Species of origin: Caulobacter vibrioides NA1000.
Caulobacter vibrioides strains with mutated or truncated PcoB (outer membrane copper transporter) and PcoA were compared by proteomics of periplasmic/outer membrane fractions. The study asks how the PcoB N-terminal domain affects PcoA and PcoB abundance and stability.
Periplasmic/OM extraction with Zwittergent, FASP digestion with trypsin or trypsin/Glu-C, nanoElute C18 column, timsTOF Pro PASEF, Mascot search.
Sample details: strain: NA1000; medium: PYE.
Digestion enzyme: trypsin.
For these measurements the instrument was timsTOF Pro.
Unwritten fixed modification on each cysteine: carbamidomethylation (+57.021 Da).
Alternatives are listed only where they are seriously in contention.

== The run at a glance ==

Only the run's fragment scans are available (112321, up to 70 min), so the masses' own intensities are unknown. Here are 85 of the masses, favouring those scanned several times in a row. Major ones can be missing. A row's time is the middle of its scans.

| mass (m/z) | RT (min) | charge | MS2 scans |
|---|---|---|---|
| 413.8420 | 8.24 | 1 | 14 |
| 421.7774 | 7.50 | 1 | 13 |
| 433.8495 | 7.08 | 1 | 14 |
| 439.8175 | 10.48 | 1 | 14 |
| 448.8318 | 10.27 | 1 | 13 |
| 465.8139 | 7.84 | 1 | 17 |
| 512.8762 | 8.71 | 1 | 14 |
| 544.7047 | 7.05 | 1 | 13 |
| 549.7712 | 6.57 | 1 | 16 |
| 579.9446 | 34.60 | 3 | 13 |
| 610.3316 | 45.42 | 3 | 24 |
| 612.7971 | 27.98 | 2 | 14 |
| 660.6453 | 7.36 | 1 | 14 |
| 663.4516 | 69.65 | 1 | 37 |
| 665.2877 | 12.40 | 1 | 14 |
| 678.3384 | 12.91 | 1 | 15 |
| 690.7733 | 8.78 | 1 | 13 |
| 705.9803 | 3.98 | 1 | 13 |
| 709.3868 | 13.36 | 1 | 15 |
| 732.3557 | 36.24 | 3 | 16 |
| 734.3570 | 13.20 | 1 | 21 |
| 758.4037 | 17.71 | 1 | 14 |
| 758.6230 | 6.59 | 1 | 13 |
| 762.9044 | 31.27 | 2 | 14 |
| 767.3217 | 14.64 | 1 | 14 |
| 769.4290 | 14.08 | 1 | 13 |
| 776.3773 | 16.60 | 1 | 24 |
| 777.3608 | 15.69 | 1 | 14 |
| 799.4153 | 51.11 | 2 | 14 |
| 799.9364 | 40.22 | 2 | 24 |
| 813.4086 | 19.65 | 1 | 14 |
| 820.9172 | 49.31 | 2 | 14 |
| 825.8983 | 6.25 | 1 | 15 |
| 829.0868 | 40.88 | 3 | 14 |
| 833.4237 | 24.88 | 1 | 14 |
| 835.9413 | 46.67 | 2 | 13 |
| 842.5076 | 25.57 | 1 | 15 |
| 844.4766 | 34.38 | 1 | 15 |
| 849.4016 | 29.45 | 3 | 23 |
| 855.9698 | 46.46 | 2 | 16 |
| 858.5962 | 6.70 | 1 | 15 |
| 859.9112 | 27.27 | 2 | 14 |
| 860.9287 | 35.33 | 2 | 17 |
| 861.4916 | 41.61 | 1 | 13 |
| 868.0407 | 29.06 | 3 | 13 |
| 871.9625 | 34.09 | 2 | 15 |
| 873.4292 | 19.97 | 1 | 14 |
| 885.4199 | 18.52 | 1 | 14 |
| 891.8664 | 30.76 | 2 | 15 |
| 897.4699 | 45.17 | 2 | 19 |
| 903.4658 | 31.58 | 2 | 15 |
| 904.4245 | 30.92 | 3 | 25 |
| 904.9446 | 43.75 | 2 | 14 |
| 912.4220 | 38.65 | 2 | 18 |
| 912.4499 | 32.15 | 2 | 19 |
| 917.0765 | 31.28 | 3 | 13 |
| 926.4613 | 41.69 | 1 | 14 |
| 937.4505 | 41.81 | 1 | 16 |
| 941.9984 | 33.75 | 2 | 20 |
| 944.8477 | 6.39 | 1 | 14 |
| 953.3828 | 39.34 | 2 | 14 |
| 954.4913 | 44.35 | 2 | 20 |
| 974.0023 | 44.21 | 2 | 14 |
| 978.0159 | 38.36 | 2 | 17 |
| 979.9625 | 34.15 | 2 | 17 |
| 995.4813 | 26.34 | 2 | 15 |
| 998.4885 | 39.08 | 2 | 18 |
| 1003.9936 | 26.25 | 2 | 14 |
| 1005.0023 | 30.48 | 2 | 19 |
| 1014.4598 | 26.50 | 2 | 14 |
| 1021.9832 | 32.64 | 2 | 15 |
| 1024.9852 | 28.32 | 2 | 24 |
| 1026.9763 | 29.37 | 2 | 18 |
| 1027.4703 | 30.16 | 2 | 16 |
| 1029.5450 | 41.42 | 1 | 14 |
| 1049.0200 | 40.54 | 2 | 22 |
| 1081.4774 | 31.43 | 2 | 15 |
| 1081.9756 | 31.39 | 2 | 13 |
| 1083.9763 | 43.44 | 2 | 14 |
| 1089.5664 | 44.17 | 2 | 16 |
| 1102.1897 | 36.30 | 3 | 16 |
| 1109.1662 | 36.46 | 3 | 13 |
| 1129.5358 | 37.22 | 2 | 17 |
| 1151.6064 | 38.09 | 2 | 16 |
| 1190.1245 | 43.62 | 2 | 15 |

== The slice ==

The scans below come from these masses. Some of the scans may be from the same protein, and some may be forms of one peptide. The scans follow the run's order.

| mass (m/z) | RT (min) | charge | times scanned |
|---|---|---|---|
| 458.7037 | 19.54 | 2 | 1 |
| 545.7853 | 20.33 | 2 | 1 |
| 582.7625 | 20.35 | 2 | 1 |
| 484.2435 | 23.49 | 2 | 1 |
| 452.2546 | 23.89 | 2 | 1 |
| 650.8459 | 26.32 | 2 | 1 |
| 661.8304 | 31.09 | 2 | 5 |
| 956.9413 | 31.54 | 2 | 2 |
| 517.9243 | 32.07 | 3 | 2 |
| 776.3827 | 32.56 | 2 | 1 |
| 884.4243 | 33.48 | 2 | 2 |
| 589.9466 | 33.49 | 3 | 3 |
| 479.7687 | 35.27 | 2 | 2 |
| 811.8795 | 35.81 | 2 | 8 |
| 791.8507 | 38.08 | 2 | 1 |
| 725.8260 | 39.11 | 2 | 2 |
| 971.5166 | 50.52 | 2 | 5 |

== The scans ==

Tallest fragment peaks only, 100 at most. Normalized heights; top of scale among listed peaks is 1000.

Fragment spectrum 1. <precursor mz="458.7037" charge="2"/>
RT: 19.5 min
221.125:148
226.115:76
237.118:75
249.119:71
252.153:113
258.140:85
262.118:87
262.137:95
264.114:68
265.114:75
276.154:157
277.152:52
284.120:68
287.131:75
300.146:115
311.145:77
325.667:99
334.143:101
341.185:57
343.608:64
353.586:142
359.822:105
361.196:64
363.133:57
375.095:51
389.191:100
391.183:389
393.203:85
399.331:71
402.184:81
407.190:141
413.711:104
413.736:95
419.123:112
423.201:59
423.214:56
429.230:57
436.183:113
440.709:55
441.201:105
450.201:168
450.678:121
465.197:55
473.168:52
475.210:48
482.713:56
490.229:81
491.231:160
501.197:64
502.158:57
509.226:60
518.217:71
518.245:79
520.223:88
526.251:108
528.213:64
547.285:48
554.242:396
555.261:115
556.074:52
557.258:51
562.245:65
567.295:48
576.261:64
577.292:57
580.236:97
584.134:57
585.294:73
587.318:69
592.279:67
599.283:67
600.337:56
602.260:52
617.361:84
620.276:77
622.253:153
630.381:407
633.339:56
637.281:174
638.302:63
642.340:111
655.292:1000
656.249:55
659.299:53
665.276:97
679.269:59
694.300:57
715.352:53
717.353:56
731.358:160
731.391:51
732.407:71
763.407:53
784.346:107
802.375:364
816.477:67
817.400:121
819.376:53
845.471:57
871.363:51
Fragment ions: 262.118 [b_3+], 276.154 [y_2+], 391.183 [y_3+], 407.190 [int(YDK)], 554.242 [y_4+], 637.281 [y_5-H2O+], 655.292 [y_5+], 784.346 [y_6-H2O+], 802.375 [y_6+]
Call: GGFTYDKE
How sure: 99%
Runners-up: none

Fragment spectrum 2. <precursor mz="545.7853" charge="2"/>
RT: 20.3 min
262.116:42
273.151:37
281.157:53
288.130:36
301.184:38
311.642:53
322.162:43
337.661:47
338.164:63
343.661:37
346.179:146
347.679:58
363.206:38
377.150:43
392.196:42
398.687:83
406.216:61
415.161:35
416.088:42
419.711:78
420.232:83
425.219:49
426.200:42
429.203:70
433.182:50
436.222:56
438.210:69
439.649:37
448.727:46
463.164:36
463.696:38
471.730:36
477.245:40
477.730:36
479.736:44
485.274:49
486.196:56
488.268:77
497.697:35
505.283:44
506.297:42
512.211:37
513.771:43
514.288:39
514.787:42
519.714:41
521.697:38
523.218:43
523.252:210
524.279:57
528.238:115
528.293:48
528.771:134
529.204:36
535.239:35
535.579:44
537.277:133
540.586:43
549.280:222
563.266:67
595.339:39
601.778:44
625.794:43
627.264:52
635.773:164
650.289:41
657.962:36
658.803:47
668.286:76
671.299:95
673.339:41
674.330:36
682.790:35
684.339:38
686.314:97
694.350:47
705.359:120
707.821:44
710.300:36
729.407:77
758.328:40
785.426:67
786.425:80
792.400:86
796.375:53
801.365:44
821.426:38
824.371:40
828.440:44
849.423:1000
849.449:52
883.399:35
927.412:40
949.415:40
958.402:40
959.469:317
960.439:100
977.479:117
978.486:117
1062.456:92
Fragment ions: 281.157 [b_3-H2O+], 425.219 [y_8++], 426.200 [b_5-NH3+], 524.279 [b_6-H2O+], 537.277 [precursor-NH3++], 549.280 [y_4+], 785.426 [y_8-CH4SO+], 792.400 [y_7+], 849.423 [y_8+], 959.469 [y_9-H2O+], 977.479 [y_9+], 978.486 [y_9+ isotope]
Call: LQGSGVM(+15.99)LNR
How sure: 99%
Runners-up: none
Probably mixed in: KPAAHADFNYSTGMK, charge 3, m/z 546.60; its peaks: 436.222 [y_4+], 505.283 [b_5+], 523.252 [y_5+], 686.314 [y_6+], 1062.456 [y_9+]

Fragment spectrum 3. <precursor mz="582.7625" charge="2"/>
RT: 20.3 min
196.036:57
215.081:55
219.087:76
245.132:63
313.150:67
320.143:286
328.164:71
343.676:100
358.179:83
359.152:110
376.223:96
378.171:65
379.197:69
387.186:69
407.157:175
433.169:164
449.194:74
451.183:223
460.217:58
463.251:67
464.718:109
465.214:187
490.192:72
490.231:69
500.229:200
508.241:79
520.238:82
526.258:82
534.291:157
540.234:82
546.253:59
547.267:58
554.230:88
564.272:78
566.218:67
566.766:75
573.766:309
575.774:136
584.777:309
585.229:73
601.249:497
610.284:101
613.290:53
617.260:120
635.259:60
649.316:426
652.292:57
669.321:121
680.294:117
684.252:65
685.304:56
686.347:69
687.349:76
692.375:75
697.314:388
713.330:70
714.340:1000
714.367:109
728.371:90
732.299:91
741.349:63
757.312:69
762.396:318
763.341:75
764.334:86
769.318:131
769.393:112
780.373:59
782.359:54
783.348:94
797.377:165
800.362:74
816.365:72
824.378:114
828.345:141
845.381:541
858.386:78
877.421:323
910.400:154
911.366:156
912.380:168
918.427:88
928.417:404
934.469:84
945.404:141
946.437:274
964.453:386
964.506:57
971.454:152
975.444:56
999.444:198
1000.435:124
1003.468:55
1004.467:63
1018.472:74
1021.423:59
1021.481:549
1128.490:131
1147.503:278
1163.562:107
Fragment ions: 320.143 [y_3+], 359.152 [b_3+], 433.169 [y_4-H2O+], 451.183 [y_4+], 464.718 [b_8-H2O++], 465.214 [b_8-NH3++], 500.229 [b_9-H2O++], 546.253 [y_5-H2O+], 564.272 [y_5+], 573.766 [precursor-H2O++], 601.249 [b_5+], 686.347 [a_6+], 697.314 [b_6-NH3+], 714.340 [b_6+], 828.345 [b_7-NH3+], 845.381 [b_7+], 918.427 [a_8+], 928.417 [b_8-H2O+], 934.469 [y_8+], 946.437 [b_8+], 999.444 [b_9-H2O+], 1000.435 [b_9-NH3+]
Call: DDKNQIMTAE
How sure: 99%
Runners-up: none

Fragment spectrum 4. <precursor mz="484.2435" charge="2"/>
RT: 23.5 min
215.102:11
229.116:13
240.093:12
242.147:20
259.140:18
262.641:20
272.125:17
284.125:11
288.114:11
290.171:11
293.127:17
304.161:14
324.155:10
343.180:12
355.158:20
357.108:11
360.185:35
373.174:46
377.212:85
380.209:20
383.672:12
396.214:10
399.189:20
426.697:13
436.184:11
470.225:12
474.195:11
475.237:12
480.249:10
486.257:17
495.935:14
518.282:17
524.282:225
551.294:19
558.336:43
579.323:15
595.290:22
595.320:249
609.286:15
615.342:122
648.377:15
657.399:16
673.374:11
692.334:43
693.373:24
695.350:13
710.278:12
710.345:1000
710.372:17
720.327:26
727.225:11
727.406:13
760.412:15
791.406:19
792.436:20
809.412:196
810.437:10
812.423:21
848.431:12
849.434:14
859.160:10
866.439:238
Fragment ions: 215.102 [int(VD)], 259.140 [y_2-NH3+], 262.641 [y_4++], 272.125 [int(GVD)], 355.158 [b_4-H2O+], 360.185 [y_3-NH3+], 373.174 [b_4+], 377.212 [y_3+], 475.237 [precursor-H2O++], 524.282 [y_4+], 595.320 [y_5+], 692.334 [b_7+], 710.345 [y_6+], 791.406 [y_7-H2O+], 809.412 [y_7+], 848.431 [y_8-H2O+], 866.439 [y_8+]
Call: TGVDAFTTR
How sure: 99%
Runners-up: none

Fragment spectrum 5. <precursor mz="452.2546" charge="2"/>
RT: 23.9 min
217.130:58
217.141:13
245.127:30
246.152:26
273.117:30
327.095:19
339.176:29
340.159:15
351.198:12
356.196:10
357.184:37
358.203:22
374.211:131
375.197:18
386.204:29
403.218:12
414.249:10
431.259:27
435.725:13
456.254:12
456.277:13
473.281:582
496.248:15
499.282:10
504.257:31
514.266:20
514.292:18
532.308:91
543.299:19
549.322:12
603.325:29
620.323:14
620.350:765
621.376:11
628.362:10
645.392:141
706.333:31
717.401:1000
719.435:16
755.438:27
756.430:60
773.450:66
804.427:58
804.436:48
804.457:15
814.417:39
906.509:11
Fragment ions: 217.130 [int(PF-CO)], 245.127 [int(PF)], 246.152 [y_2+], 357.184 [y_3-NH3+], 374.211 [y_3+], 456.254 [y_4-NH3+], 473.281 [y_4+], 603.325 [y_5-NH3+], 620.350 [y_5+], 717.401 [y_6+], 804.436 [y_7+]
Call: VSPFVQAR
How sure: 99%
Runners-up: none
Probably mixed in: MQITGNLK, charge 2, m/z 452.75; its peaks: 431.259 [y_4+], 532.308 [y_5+], 645.392 [y_6+], 773.450 [y_7+]

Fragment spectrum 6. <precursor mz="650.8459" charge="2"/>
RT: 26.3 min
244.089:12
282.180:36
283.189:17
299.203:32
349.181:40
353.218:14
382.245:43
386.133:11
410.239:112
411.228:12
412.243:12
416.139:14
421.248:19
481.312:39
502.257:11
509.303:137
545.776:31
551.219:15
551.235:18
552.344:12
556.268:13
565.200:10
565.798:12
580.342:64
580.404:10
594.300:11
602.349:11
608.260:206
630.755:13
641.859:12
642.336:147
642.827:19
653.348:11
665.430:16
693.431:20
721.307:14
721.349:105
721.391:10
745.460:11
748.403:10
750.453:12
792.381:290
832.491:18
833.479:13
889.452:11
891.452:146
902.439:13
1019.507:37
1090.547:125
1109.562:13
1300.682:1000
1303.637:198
Fragment ions: 282.180 [b_3+], 349.181 [y_3+], 382.245 [a_4+], 410.239 [b_4+], 481.312 [a_5+], 509.303 [b_5+], 545.776 [y_11++], 551.235 [y_5+], 580.342 [b_6+], 608.260 [y_6+], 642.336 [precursor-NH3++], 665.430 [a_7+], 693.431 [b_7+], 721.349 [y_7+], 750.453 [b_8+], 792.381 [y_8+], 891.452 [y_9+], 1019.507 [y_10+], 1090.547 [y_11+], 1300.682 [precursor+]
Call: PLAQVALGSDSSR
How sure: 99%
Runners-up: none

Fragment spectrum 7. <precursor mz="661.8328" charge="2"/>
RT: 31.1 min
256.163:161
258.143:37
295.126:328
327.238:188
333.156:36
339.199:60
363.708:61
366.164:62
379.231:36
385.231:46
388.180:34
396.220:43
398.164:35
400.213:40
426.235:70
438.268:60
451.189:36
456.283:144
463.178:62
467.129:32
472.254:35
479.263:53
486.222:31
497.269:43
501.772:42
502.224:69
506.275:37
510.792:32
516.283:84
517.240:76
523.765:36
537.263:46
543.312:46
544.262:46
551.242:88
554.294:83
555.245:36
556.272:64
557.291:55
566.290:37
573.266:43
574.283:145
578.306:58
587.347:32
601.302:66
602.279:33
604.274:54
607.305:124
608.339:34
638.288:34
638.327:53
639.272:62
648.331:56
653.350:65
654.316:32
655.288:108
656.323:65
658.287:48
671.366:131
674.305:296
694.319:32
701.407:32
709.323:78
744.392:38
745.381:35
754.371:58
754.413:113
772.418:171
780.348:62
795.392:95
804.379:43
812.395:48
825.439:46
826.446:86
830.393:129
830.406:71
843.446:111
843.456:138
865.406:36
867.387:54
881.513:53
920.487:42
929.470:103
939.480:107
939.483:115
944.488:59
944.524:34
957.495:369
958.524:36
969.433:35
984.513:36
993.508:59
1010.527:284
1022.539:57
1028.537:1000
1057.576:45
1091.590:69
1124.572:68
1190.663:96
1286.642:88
Fragment ions: 256.163 [b_3+], 258.143 [int(GVT)], 295.126 [y_2+], 333.156 [int(NAF)], 366.164 [y_3+], 438.268 [b_5-H2O+], 456.283 [b_5+], 463.178 [y_4-NH3+], 543.312 [b_6+], 551.242 [y_5+], 653.350 [b_8-H2O+], 671.366 [b_8+], 709.323 [y_7+], 754.413 [b_9-H2O+], 772.418 [b_9+], 780.348 [y_8+], 825.439 [b_10-H2O+], 843.456 [b_10+], 867.387 [y_9+], 939.483 [b_11-H2O+], 957.495 [b_11+], 1010.527 [b_12-H2O+], 1028.537 [b_12+]
Call: VVGVTSAGTANAFE
How sure: 99%
Runners-up: none

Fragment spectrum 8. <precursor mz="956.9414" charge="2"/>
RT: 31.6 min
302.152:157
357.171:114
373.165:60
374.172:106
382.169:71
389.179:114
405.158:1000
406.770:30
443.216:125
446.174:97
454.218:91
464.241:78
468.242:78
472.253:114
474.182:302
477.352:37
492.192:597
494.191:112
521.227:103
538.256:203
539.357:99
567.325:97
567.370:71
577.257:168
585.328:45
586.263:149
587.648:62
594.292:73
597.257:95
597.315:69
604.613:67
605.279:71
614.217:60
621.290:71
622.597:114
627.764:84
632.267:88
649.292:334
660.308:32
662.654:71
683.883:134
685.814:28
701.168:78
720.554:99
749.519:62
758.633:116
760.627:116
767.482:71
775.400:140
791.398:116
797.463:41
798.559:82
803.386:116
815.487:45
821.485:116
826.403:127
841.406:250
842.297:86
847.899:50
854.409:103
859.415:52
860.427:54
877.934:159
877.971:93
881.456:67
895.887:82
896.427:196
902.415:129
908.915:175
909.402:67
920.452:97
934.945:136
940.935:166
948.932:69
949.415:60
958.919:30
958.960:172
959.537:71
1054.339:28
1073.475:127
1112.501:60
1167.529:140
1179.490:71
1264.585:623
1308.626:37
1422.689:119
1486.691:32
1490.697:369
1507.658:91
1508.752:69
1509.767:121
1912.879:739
Fragment ions: 389.179 [b_4-H2O+], 405.158 [y_4+], 474.182 [y_5-H2O+], 492.192 [y_5+], 521.227 [b_5+], 605.279 [y_6+], 632.267 [b_6-NH3+], 649.292 [b_6+], 660.308 [int(PYYHV)], 803.386 [b_14++], 841.406 [y_8+], 909.402 [b_8+], 1167.529 [y_10+], 1264.585 [y_11+], 1308.626 [b_11+], 1490.697 [b_13-H2O+]
Call: GVSYNQPYYHVISPSSD
How sure: 99%
Runners-up: none

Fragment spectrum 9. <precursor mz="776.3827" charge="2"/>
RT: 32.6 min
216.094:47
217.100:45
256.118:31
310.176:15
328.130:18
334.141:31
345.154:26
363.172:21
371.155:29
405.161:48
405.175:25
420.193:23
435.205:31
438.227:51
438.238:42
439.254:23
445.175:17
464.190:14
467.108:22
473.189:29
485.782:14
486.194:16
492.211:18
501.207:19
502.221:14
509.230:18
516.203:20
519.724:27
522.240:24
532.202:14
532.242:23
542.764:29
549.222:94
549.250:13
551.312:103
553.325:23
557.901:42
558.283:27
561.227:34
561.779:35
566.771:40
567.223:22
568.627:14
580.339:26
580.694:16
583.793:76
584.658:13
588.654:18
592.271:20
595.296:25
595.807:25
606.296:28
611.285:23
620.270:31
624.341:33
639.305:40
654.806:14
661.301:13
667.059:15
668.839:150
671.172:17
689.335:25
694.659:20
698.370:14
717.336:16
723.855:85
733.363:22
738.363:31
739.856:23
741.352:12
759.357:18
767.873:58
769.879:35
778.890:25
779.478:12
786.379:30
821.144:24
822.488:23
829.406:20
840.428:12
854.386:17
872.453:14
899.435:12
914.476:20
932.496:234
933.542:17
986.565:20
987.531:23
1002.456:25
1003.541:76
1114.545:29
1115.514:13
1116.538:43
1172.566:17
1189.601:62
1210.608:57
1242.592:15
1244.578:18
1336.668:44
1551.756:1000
Fragment ions: 216.094 [b_2+], 310.176 [y_2+], 334.141 [int(FGE)], 345.154 [b_3-H2O+], 363.172 [b_3+], 405.175 [int(FGEA)], 420.193 [b_4+], 438.238 [y_4+], 532.202 [b_5-NH3+], 549.222 [b_5+], 549.250 [b_10-NH3++], 551.312 [y_5+], 558.283 [y_10-NH3++], 592.271 [a_6+], 595.296 [y_11++], 620.270 [b_6+], 668.839 [y_12++], 723.855 [y_13-H2O++], 767.873 [precursor-NH3++], 854.386 [b_8+], 932.496 [y_8+], 1003.541 [y_9+], 1114.545 [b_10+], 1172.566 [y_11-NH3+], 1189.601 [y_11+], 1242.592 [b_12+], 1336.668 [y_12+], 1551.756 [precursor+]
Call: SQFGEAPHFLGAYK
How sure: 99%
Runners-up: none

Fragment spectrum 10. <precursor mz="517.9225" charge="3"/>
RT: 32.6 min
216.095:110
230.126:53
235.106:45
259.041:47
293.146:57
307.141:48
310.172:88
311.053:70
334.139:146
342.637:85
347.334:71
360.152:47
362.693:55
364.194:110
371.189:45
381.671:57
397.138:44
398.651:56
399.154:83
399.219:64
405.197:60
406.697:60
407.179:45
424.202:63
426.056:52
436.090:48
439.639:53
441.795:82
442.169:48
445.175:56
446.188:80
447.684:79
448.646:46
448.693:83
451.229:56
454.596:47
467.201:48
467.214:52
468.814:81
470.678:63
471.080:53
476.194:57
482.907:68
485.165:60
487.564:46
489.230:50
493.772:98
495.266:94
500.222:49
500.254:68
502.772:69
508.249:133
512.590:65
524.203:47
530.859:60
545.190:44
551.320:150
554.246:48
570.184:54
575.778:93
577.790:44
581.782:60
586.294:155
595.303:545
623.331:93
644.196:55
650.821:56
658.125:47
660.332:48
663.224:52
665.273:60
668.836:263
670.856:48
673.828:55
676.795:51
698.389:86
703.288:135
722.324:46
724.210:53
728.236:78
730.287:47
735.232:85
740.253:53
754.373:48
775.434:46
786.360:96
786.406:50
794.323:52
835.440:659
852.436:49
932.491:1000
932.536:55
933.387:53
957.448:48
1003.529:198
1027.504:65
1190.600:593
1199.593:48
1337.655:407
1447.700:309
Same neutral mass as scan 9, in a different charge state and at about the same time. Recurring here: scan 9's b_2+, y_2+, y_5+, y_8+, y_9+, y_11++ and y_12++.
Fragment ions: 216.095 [b_2+], 293.146 [y_2-NH3+], 310.172 [y_2+], 334.139 [int(FGE)], 495.266 [int(PHFL)], 551.320 [y_5+], 586.294 [y_11-H2O++], 595.303 [y_11++], 660.332 [y_12-NH3++], 668.836 [y_12++], 698.389 [y_6+], 835.440 [y_7+], 932.491 [y_8+], 1003.529 [y_9+], 1447.700 [y_13-NH3+]
Call: SQFGEAPHFLGAYK
How sure: 99%
Runners-up: none

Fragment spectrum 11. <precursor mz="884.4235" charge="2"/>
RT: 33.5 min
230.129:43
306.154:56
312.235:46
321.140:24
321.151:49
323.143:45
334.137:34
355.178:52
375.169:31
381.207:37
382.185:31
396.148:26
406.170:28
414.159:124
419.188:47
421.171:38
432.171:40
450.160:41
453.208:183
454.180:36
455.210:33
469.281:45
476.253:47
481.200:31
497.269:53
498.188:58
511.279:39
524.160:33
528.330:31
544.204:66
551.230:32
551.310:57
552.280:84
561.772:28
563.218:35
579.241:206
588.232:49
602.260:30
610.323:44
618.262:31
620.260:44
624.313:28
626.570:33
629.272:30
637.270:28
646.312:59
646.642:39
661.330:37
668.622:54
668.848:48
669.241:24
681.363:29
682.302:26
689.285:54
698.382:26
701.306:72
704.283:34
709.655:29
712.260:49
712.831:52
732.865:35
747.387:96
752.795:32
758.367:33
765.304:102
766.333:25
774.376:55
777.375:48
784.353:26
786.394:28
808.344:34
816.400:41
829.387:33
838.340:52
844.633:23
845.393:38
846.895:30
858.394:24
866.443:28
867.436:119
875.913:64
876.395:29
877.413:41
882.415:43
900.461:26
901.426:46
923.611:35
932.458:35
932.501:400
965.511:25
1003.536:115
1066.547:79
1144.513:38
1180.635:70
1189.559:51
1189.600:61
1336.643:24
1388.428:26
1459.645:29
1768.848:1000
Compared with scan 9, the neutral mass is about 216.08 Da heavier. Recurring here: scan 9's y_5+, y_8+, y_9+, y_11+, y_12+ and y_12++. Shifted by that mass: scan 9's b_2+ to 432.171 (b_4+ here), b_3+ to 579.241 (b_5+ here), b_5+ to 765.304 (b_7+ here).
Fragment ions: 306.154 [int(APH)], 334.137 [int(FGE)], 381.207 [y_3+], 382.185 [int(PHF)], 414.159 [b_4-H2O+], 432.171 [b_4+], 551.310 [y_5+], 579.241 [b_5+], 618.262 [b_6-H2O+], 668.848 [y_12++], 681.363 [y_6-NH3+], 698.382 [y_6+], 732.865 [y_13++], 765.304 [b_7+], 875.913 [precursor-NH3++], 932.501 [y_8+], 1003.536 [y_9+], 1189.600 [y_11+], 1336.643 [y_12+]
Call: SESQFGEAPHFLGAYK
How sure: 99%
Runners-up: none

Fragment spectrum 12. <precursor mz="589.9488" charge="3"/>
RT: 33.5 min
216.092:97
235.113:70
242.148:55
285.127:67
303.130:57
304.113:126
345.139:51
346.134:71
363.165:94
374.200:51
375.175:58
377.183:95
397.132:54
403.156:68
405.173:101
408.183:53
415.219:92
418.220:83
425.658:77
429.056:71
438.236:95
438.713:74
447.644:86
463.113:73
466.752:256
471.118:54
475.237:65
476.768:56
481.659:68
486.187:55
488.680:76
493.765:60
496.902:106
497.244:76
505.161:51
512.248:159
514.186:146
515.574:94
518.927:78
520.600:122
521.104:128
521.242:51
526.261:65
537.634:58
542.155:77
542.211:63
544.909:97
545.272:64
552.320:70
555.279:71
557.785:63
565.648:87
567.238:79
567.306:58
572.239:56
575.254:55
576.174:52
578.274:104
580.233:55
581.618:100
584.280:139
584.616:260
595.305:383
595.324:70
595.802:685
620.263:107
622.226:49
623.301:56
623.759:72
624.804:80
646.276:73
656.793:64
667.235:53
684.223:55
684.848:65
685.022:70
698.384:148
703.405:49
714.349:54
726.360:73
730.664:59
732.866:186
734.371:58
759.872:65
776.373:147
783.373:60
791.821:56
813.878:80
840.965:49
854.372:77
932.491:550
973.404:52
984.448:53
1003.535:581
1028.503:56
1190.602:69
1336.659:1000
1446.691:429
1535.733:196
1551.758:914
The same neutral mass as scan 11, at another charge and at about the same time. The peaks in common include scan 11's y_6+, y_8+, y_9+, y_12+ and y_13++.
Fragment ions: 242.148 [int(LGA)], 304.113 [b_3+], 345.139 [int(ESQ)], 363.165 [int(SQF)], 405.173 [int(FGEA)], 418.220 [y_7++], 438.236 [y_4+], 466.752 [y_8++], 493.765 [y_9-NH3++], 557.785 [y_10-H2O++], 584.280 [precursor-NH3+++], 584.616 [precursor-NH3+++ isotope], 595.305 [y_11++], 656.793 [b_12-H2O++], 698.384 [y_6+], 732.866 [y_13++], 776.373 [y_14++], 932.491 [y_8+], 1003.535 [y_9+], 1336.659 [y_12+], 1446.691 [y_13-H2O+], 1551.758 [y_14+]
Call: SESQFGEAPHFLGAYK
How sure: 99%
Runners-up: none

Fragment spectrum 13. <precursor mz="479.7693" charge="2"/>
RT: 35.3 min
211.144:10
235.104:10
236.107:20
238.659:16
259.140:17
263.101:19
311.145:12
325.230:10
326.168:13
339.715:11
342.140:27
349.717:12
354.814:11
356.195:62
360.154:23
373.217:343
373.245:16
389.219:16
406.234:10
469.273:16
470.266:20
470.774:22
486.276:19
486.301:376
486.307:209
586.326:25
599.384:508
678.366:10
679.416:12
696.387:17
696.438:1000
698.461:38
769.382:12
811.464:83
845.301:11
Fragment ions: 211.144 [int(PL)], 235.104 [a_2+], 259.140 [y_2-NH3+], 263.101 [b_2+], 326.168 [int(DPL)], 339.715 [y_6-H2O++], 342.140 [b_3-H2O+], 356.195 [y_3-NH3+], 360.154 [b_3+], 373.217 [y_3+], 406.234 [y_7++], 469.273 [y_4-NH3+], 486.301 [y_4+], 586.326 [b_5+], 599.384 [y_5+], 679.416 [y_6-NH3+], 696.438 [y_6+], 811.464 [y_7+]
Call: FDPLLPTR
How sure: 99%
Runners-up: none

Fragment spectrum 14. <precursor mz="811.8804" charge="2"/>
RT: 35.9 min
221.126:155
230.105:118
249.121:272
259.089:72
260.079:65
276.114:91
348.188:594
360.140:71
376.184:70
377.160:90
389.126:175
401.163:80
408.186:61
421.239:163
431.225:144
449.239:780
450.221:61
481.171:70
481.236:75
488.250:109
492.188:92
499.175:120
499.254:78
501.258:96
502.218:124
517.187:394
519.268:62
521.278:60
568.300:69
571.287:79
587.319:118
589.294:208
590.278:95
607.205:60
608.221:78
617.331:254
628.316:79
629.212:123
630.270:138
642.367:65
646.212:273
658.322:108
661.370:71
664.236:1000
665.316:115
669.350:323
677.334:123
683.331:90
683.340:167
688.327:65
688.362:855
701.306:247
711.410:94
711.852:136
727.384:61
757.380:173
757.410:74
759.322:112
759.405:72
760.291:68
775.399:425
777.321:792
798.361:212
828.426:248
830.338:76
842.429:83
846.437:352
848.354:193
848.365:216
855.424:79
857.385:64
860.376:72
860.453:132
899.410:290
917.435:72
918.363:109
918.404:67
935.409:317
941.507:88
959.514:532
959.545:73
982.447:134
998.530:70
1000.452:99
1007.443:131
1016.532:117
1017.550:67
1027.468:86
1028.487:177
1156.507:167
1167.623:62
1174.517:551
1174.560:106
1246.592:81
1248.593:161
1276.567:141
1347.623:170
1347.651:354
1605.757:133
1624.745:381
Fragment ions: 221.126 [a_2+], 249.121 [b_2+], 259.089 [y_2-NH3+], 276.114 [y_2+], 348.188 [b_3+], 360.140 [y_3-NH3+], 377.160 [y_3+], 389.126 [int(GDDT)], 401.163 [int(LGDD)], 421.239 [a_4+], 431.225 [b_4-H2O+], 449.239 [b_4+], 492.188 [y_4+], 607.205 [y_5+], 617.331 [b_6+], 664.236 [y_6+], 688.362 [b_7+], 757.380 [b_8-H2O+], 759.322 [y_7-H2O+], 760.291 [y_7-NH3+], 775.399 [b_8+], 777.321 [y_7+], 828.426 [b_9-H2O+], 830.338 [y_8-H2O+], 846.437 [b_9+], 848.365 [y_8+], 918.363 [y_9-NH3+], 935.409 [y_9+], 941.507 [b_10-H2O+], 959.514 [b_10+], 998.530 [b_11-H2O+], 1016.532 [b_11+], 1156.507 [y_12-H2O+], 1174.517 [y_12+], 1246.592 [b_13+], 1347.651 [b_14+]
Call: TFVTPAASALGDDTQE
How sure: 99%
Runners-up: none

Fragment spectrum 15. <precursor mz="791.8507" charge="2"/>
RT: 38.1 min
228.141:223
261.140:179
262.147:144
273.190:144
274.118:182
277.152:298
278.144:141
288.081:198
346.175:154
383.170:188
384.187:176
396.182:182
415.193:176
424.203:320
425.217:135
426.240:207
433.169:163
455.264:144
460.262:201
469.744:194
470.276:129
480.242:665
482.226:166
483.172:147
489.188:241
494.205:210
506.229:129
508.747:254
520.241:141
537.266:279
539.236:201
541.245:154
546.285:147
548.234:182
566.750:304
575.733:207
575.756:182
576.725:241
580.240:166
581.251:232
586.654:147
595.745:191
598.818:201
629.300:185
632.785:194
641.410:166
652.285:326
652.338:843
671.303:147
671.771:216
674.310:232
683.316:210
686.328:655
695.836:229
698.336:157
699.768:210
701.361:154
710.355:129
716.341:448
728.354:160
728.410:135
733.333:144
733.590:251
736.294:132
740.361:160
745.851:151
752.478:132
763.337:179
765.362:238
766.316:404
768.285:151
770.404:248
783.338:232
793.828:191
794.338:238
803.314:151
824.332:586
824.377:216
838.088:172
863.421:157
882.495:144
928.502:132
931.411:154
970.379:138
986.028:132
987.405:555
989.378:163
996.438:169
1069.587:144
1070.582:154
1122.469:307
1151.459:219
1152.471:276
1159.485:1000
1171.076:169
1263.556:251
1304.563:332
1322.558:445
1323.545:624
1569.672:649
Fragment ions: 261.140 [y_2+], 424.203 [y_3+], 482.226 [b_5+], 539.236 [b_6+], 652.338 [b_7+], 783.338 [precursor-NH3++], 824.377 [b_9+], 996.438 [b_11+], 1159.485 [b_12+], 1304.563 [b_13-H2O+], 1322.558 [b_13+]
Call: TAPPDGLGDDGYYLE
How sure: 99%
Runners-up: none

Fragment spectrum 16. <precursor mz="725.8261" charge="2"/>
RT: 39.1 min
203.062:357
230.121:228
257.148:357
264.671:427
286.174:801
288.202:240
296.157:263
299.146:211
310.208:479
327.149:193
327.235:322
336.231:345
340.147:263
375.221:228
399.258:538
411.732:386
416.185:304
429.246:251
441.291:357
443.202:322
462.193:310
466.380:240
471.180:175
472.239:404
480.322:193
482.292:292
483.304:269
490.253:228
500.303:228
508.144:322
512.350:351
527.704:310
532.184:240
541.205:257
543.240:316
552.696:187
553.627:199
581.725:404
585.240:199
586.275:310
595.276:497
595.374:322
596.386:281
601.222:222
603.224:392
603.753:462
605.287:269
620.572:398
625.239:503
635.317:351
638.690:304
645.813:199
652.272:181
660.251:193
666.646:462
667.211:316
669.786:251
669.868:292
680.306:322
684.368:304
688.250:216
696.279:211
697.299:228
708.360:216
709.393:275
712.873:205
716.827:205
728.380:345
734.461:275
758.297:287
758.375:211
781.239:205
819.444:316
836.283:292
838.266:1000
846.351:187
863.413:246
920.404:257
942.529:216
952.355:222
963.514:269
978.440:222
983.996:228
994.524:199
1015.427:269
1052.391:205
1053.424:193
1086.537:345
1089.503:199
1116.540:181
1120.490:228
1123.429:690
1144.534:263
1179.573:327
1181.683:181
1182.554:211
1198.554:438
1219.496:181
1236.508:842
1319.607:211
Fragment ions: 310.208 [b_3-H2O+], 399.258 [b_4+], 482.292 [b_5-H2O+], 500.303 [b_5+], 595.374 [b_6-H2O+], 716.827 [precursor-H2O++], 781.239 [y_7+], 838.266 [y_8+], 1052.391 [y_10+], 1123.429 [y_11+], 1144.534 [b_11+], 1219.496 [y_12-NH3+], 1236.508 [y_12+]
Call: LTLATLGDTGYSSN and a potassium ion in place of a proton (+37.956 Da), position not fixed by the fragments
How sure: 90%
Runners-up: none

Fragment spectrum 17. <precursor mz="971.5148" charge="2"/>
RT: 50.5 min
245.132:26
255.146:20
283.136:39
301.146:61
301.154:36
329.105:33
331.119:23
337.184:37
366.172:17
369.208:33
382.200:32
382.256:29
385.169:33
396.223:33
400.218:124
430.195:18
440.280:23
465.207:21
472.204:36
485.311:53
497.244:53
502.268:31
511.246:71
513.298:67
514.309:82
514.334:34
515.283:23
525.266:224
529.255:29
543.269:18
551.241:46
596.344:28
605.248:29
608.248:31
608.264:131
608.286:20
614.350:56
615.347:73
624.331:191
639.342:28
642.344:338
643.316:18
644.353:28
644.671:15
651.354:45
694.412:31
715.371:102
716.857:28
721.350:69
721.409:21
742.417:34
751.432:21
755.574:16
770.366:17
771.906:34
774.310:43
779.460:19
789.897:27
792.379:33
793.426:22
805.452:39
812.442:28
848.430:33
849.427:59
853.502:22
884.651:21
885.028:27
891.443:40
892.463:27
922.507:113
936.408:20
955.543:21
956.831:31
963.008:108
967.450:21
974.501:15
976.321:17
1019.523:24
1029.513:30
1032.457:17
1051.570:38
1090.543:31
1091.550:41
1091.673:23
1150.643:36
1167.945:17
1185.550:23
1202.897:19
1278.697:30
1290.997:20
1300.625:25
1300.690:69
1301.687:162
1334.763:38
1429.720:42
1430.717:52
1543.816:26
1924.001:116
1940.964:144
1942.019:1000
Relative to scan 6, this peptide measures about 641.34 Da heavier. Recurring here: scan 6's y_5+, y_6+, y_7+, y_8+, y_9+, y_10+ and y_11+. Shifted by that mass: that scan's b_4+ to 1051.570 (b_11+ here), b_5+ to 1150.643 (b_12+ here), b_7+ to 1334.763 (b_14+ here).
Fragment ions: 283.136 [b_4-H2O+], 301.154 [b_4+], 400.218 [b_5+], 513.298 [b_6+], 551.241 [y_5+], 608.264 [y_6+], 614.350 [a_7+], 624.331 [b_7-H2O+], 642.344 [b_7+], 715.371 [y_14++], 721.350 [y_7+], 771.906 [y_15++], 792.379 [y_8+], 812.442 [y_16-H2O++], 891.443 [y_9+], 963.008 [precursor-NH3++], 1019.523 [y_10+], 1051.570 [b_11+], 1090.543 [y_11+], 1091.550 [y_11+ isotope], 1150.643 [b_12+], 1300.690 [y_13+], 1334.763 [b_14+], 1429.720 [y_14+], 1430.717 [y_14+ isotope], 1942.019 [precursor+]
Call: GGSVVLEPLAQVALGSDSSR
How sure: 99%
Runners-up: none

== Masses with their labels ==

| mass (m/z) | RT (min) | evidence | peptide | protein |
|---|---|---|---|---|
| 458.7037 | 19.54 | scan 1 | GGFTYDKE | lptD |
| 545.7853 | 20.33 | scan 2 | LQGSGVM(+15.99)LNR | lptD |
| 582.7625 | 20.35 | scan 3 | DDKNQIMTAE | lptD |
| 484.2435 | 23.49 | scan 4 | TGVDAFTTR | lptD |
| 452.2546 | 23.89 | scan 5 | VSPFVQAR | lptD |
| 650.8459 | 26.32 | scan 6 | PLAQVALGSDSSR | lptD |
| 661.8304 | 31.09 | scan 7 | VVGVTSAGTANAFE | lptD |
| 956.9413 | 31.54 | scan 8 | GVSYNQPYYHVISPSSD | lptD |
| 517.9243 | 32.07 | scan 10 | SQFGEAPHFLGAYK | lptD |
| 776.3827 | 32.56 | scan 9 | SQFGEAPHFLGAYK | lptD |
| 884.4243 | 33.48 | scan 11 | SESQFGEAPHFLGAYK | lptD |
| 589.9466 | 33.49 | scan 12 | SESQFGEAPHFLGAYK | lptD |
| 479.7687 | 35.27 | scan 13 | FDPLLPTR | lptD |
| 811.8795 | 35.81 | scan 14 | TFVTPAASALGDDTQE | lptD |
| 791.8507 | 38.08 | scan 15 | TAPPDGLGDDGYYLE | lptD |
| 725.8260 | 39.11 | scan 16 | LTLATLGDTGYSSN, carrying a potassium ion in place of a proton (+37.956 Da) at an undetermined site | lptD |
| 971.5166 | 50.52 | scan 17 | GGSVVLEPLAQVALGSDSSR | lptD |

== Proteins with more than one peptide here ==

- Scans 1, 2, 3, 4, 5, 6, 7, 8, 9, 10, 11, 12, 13, 14, 15, 16 and 17: 15 peptides of LPS-assembly protein LptD (lptD, A0A0H3CA88). These scans cover residues 58-72, 79-88, 254-270, 302-309, 402-415, 444-469, 497-504, 512-527, 551-570, 645-652, 694-702 and 796-809 of its 809 residues.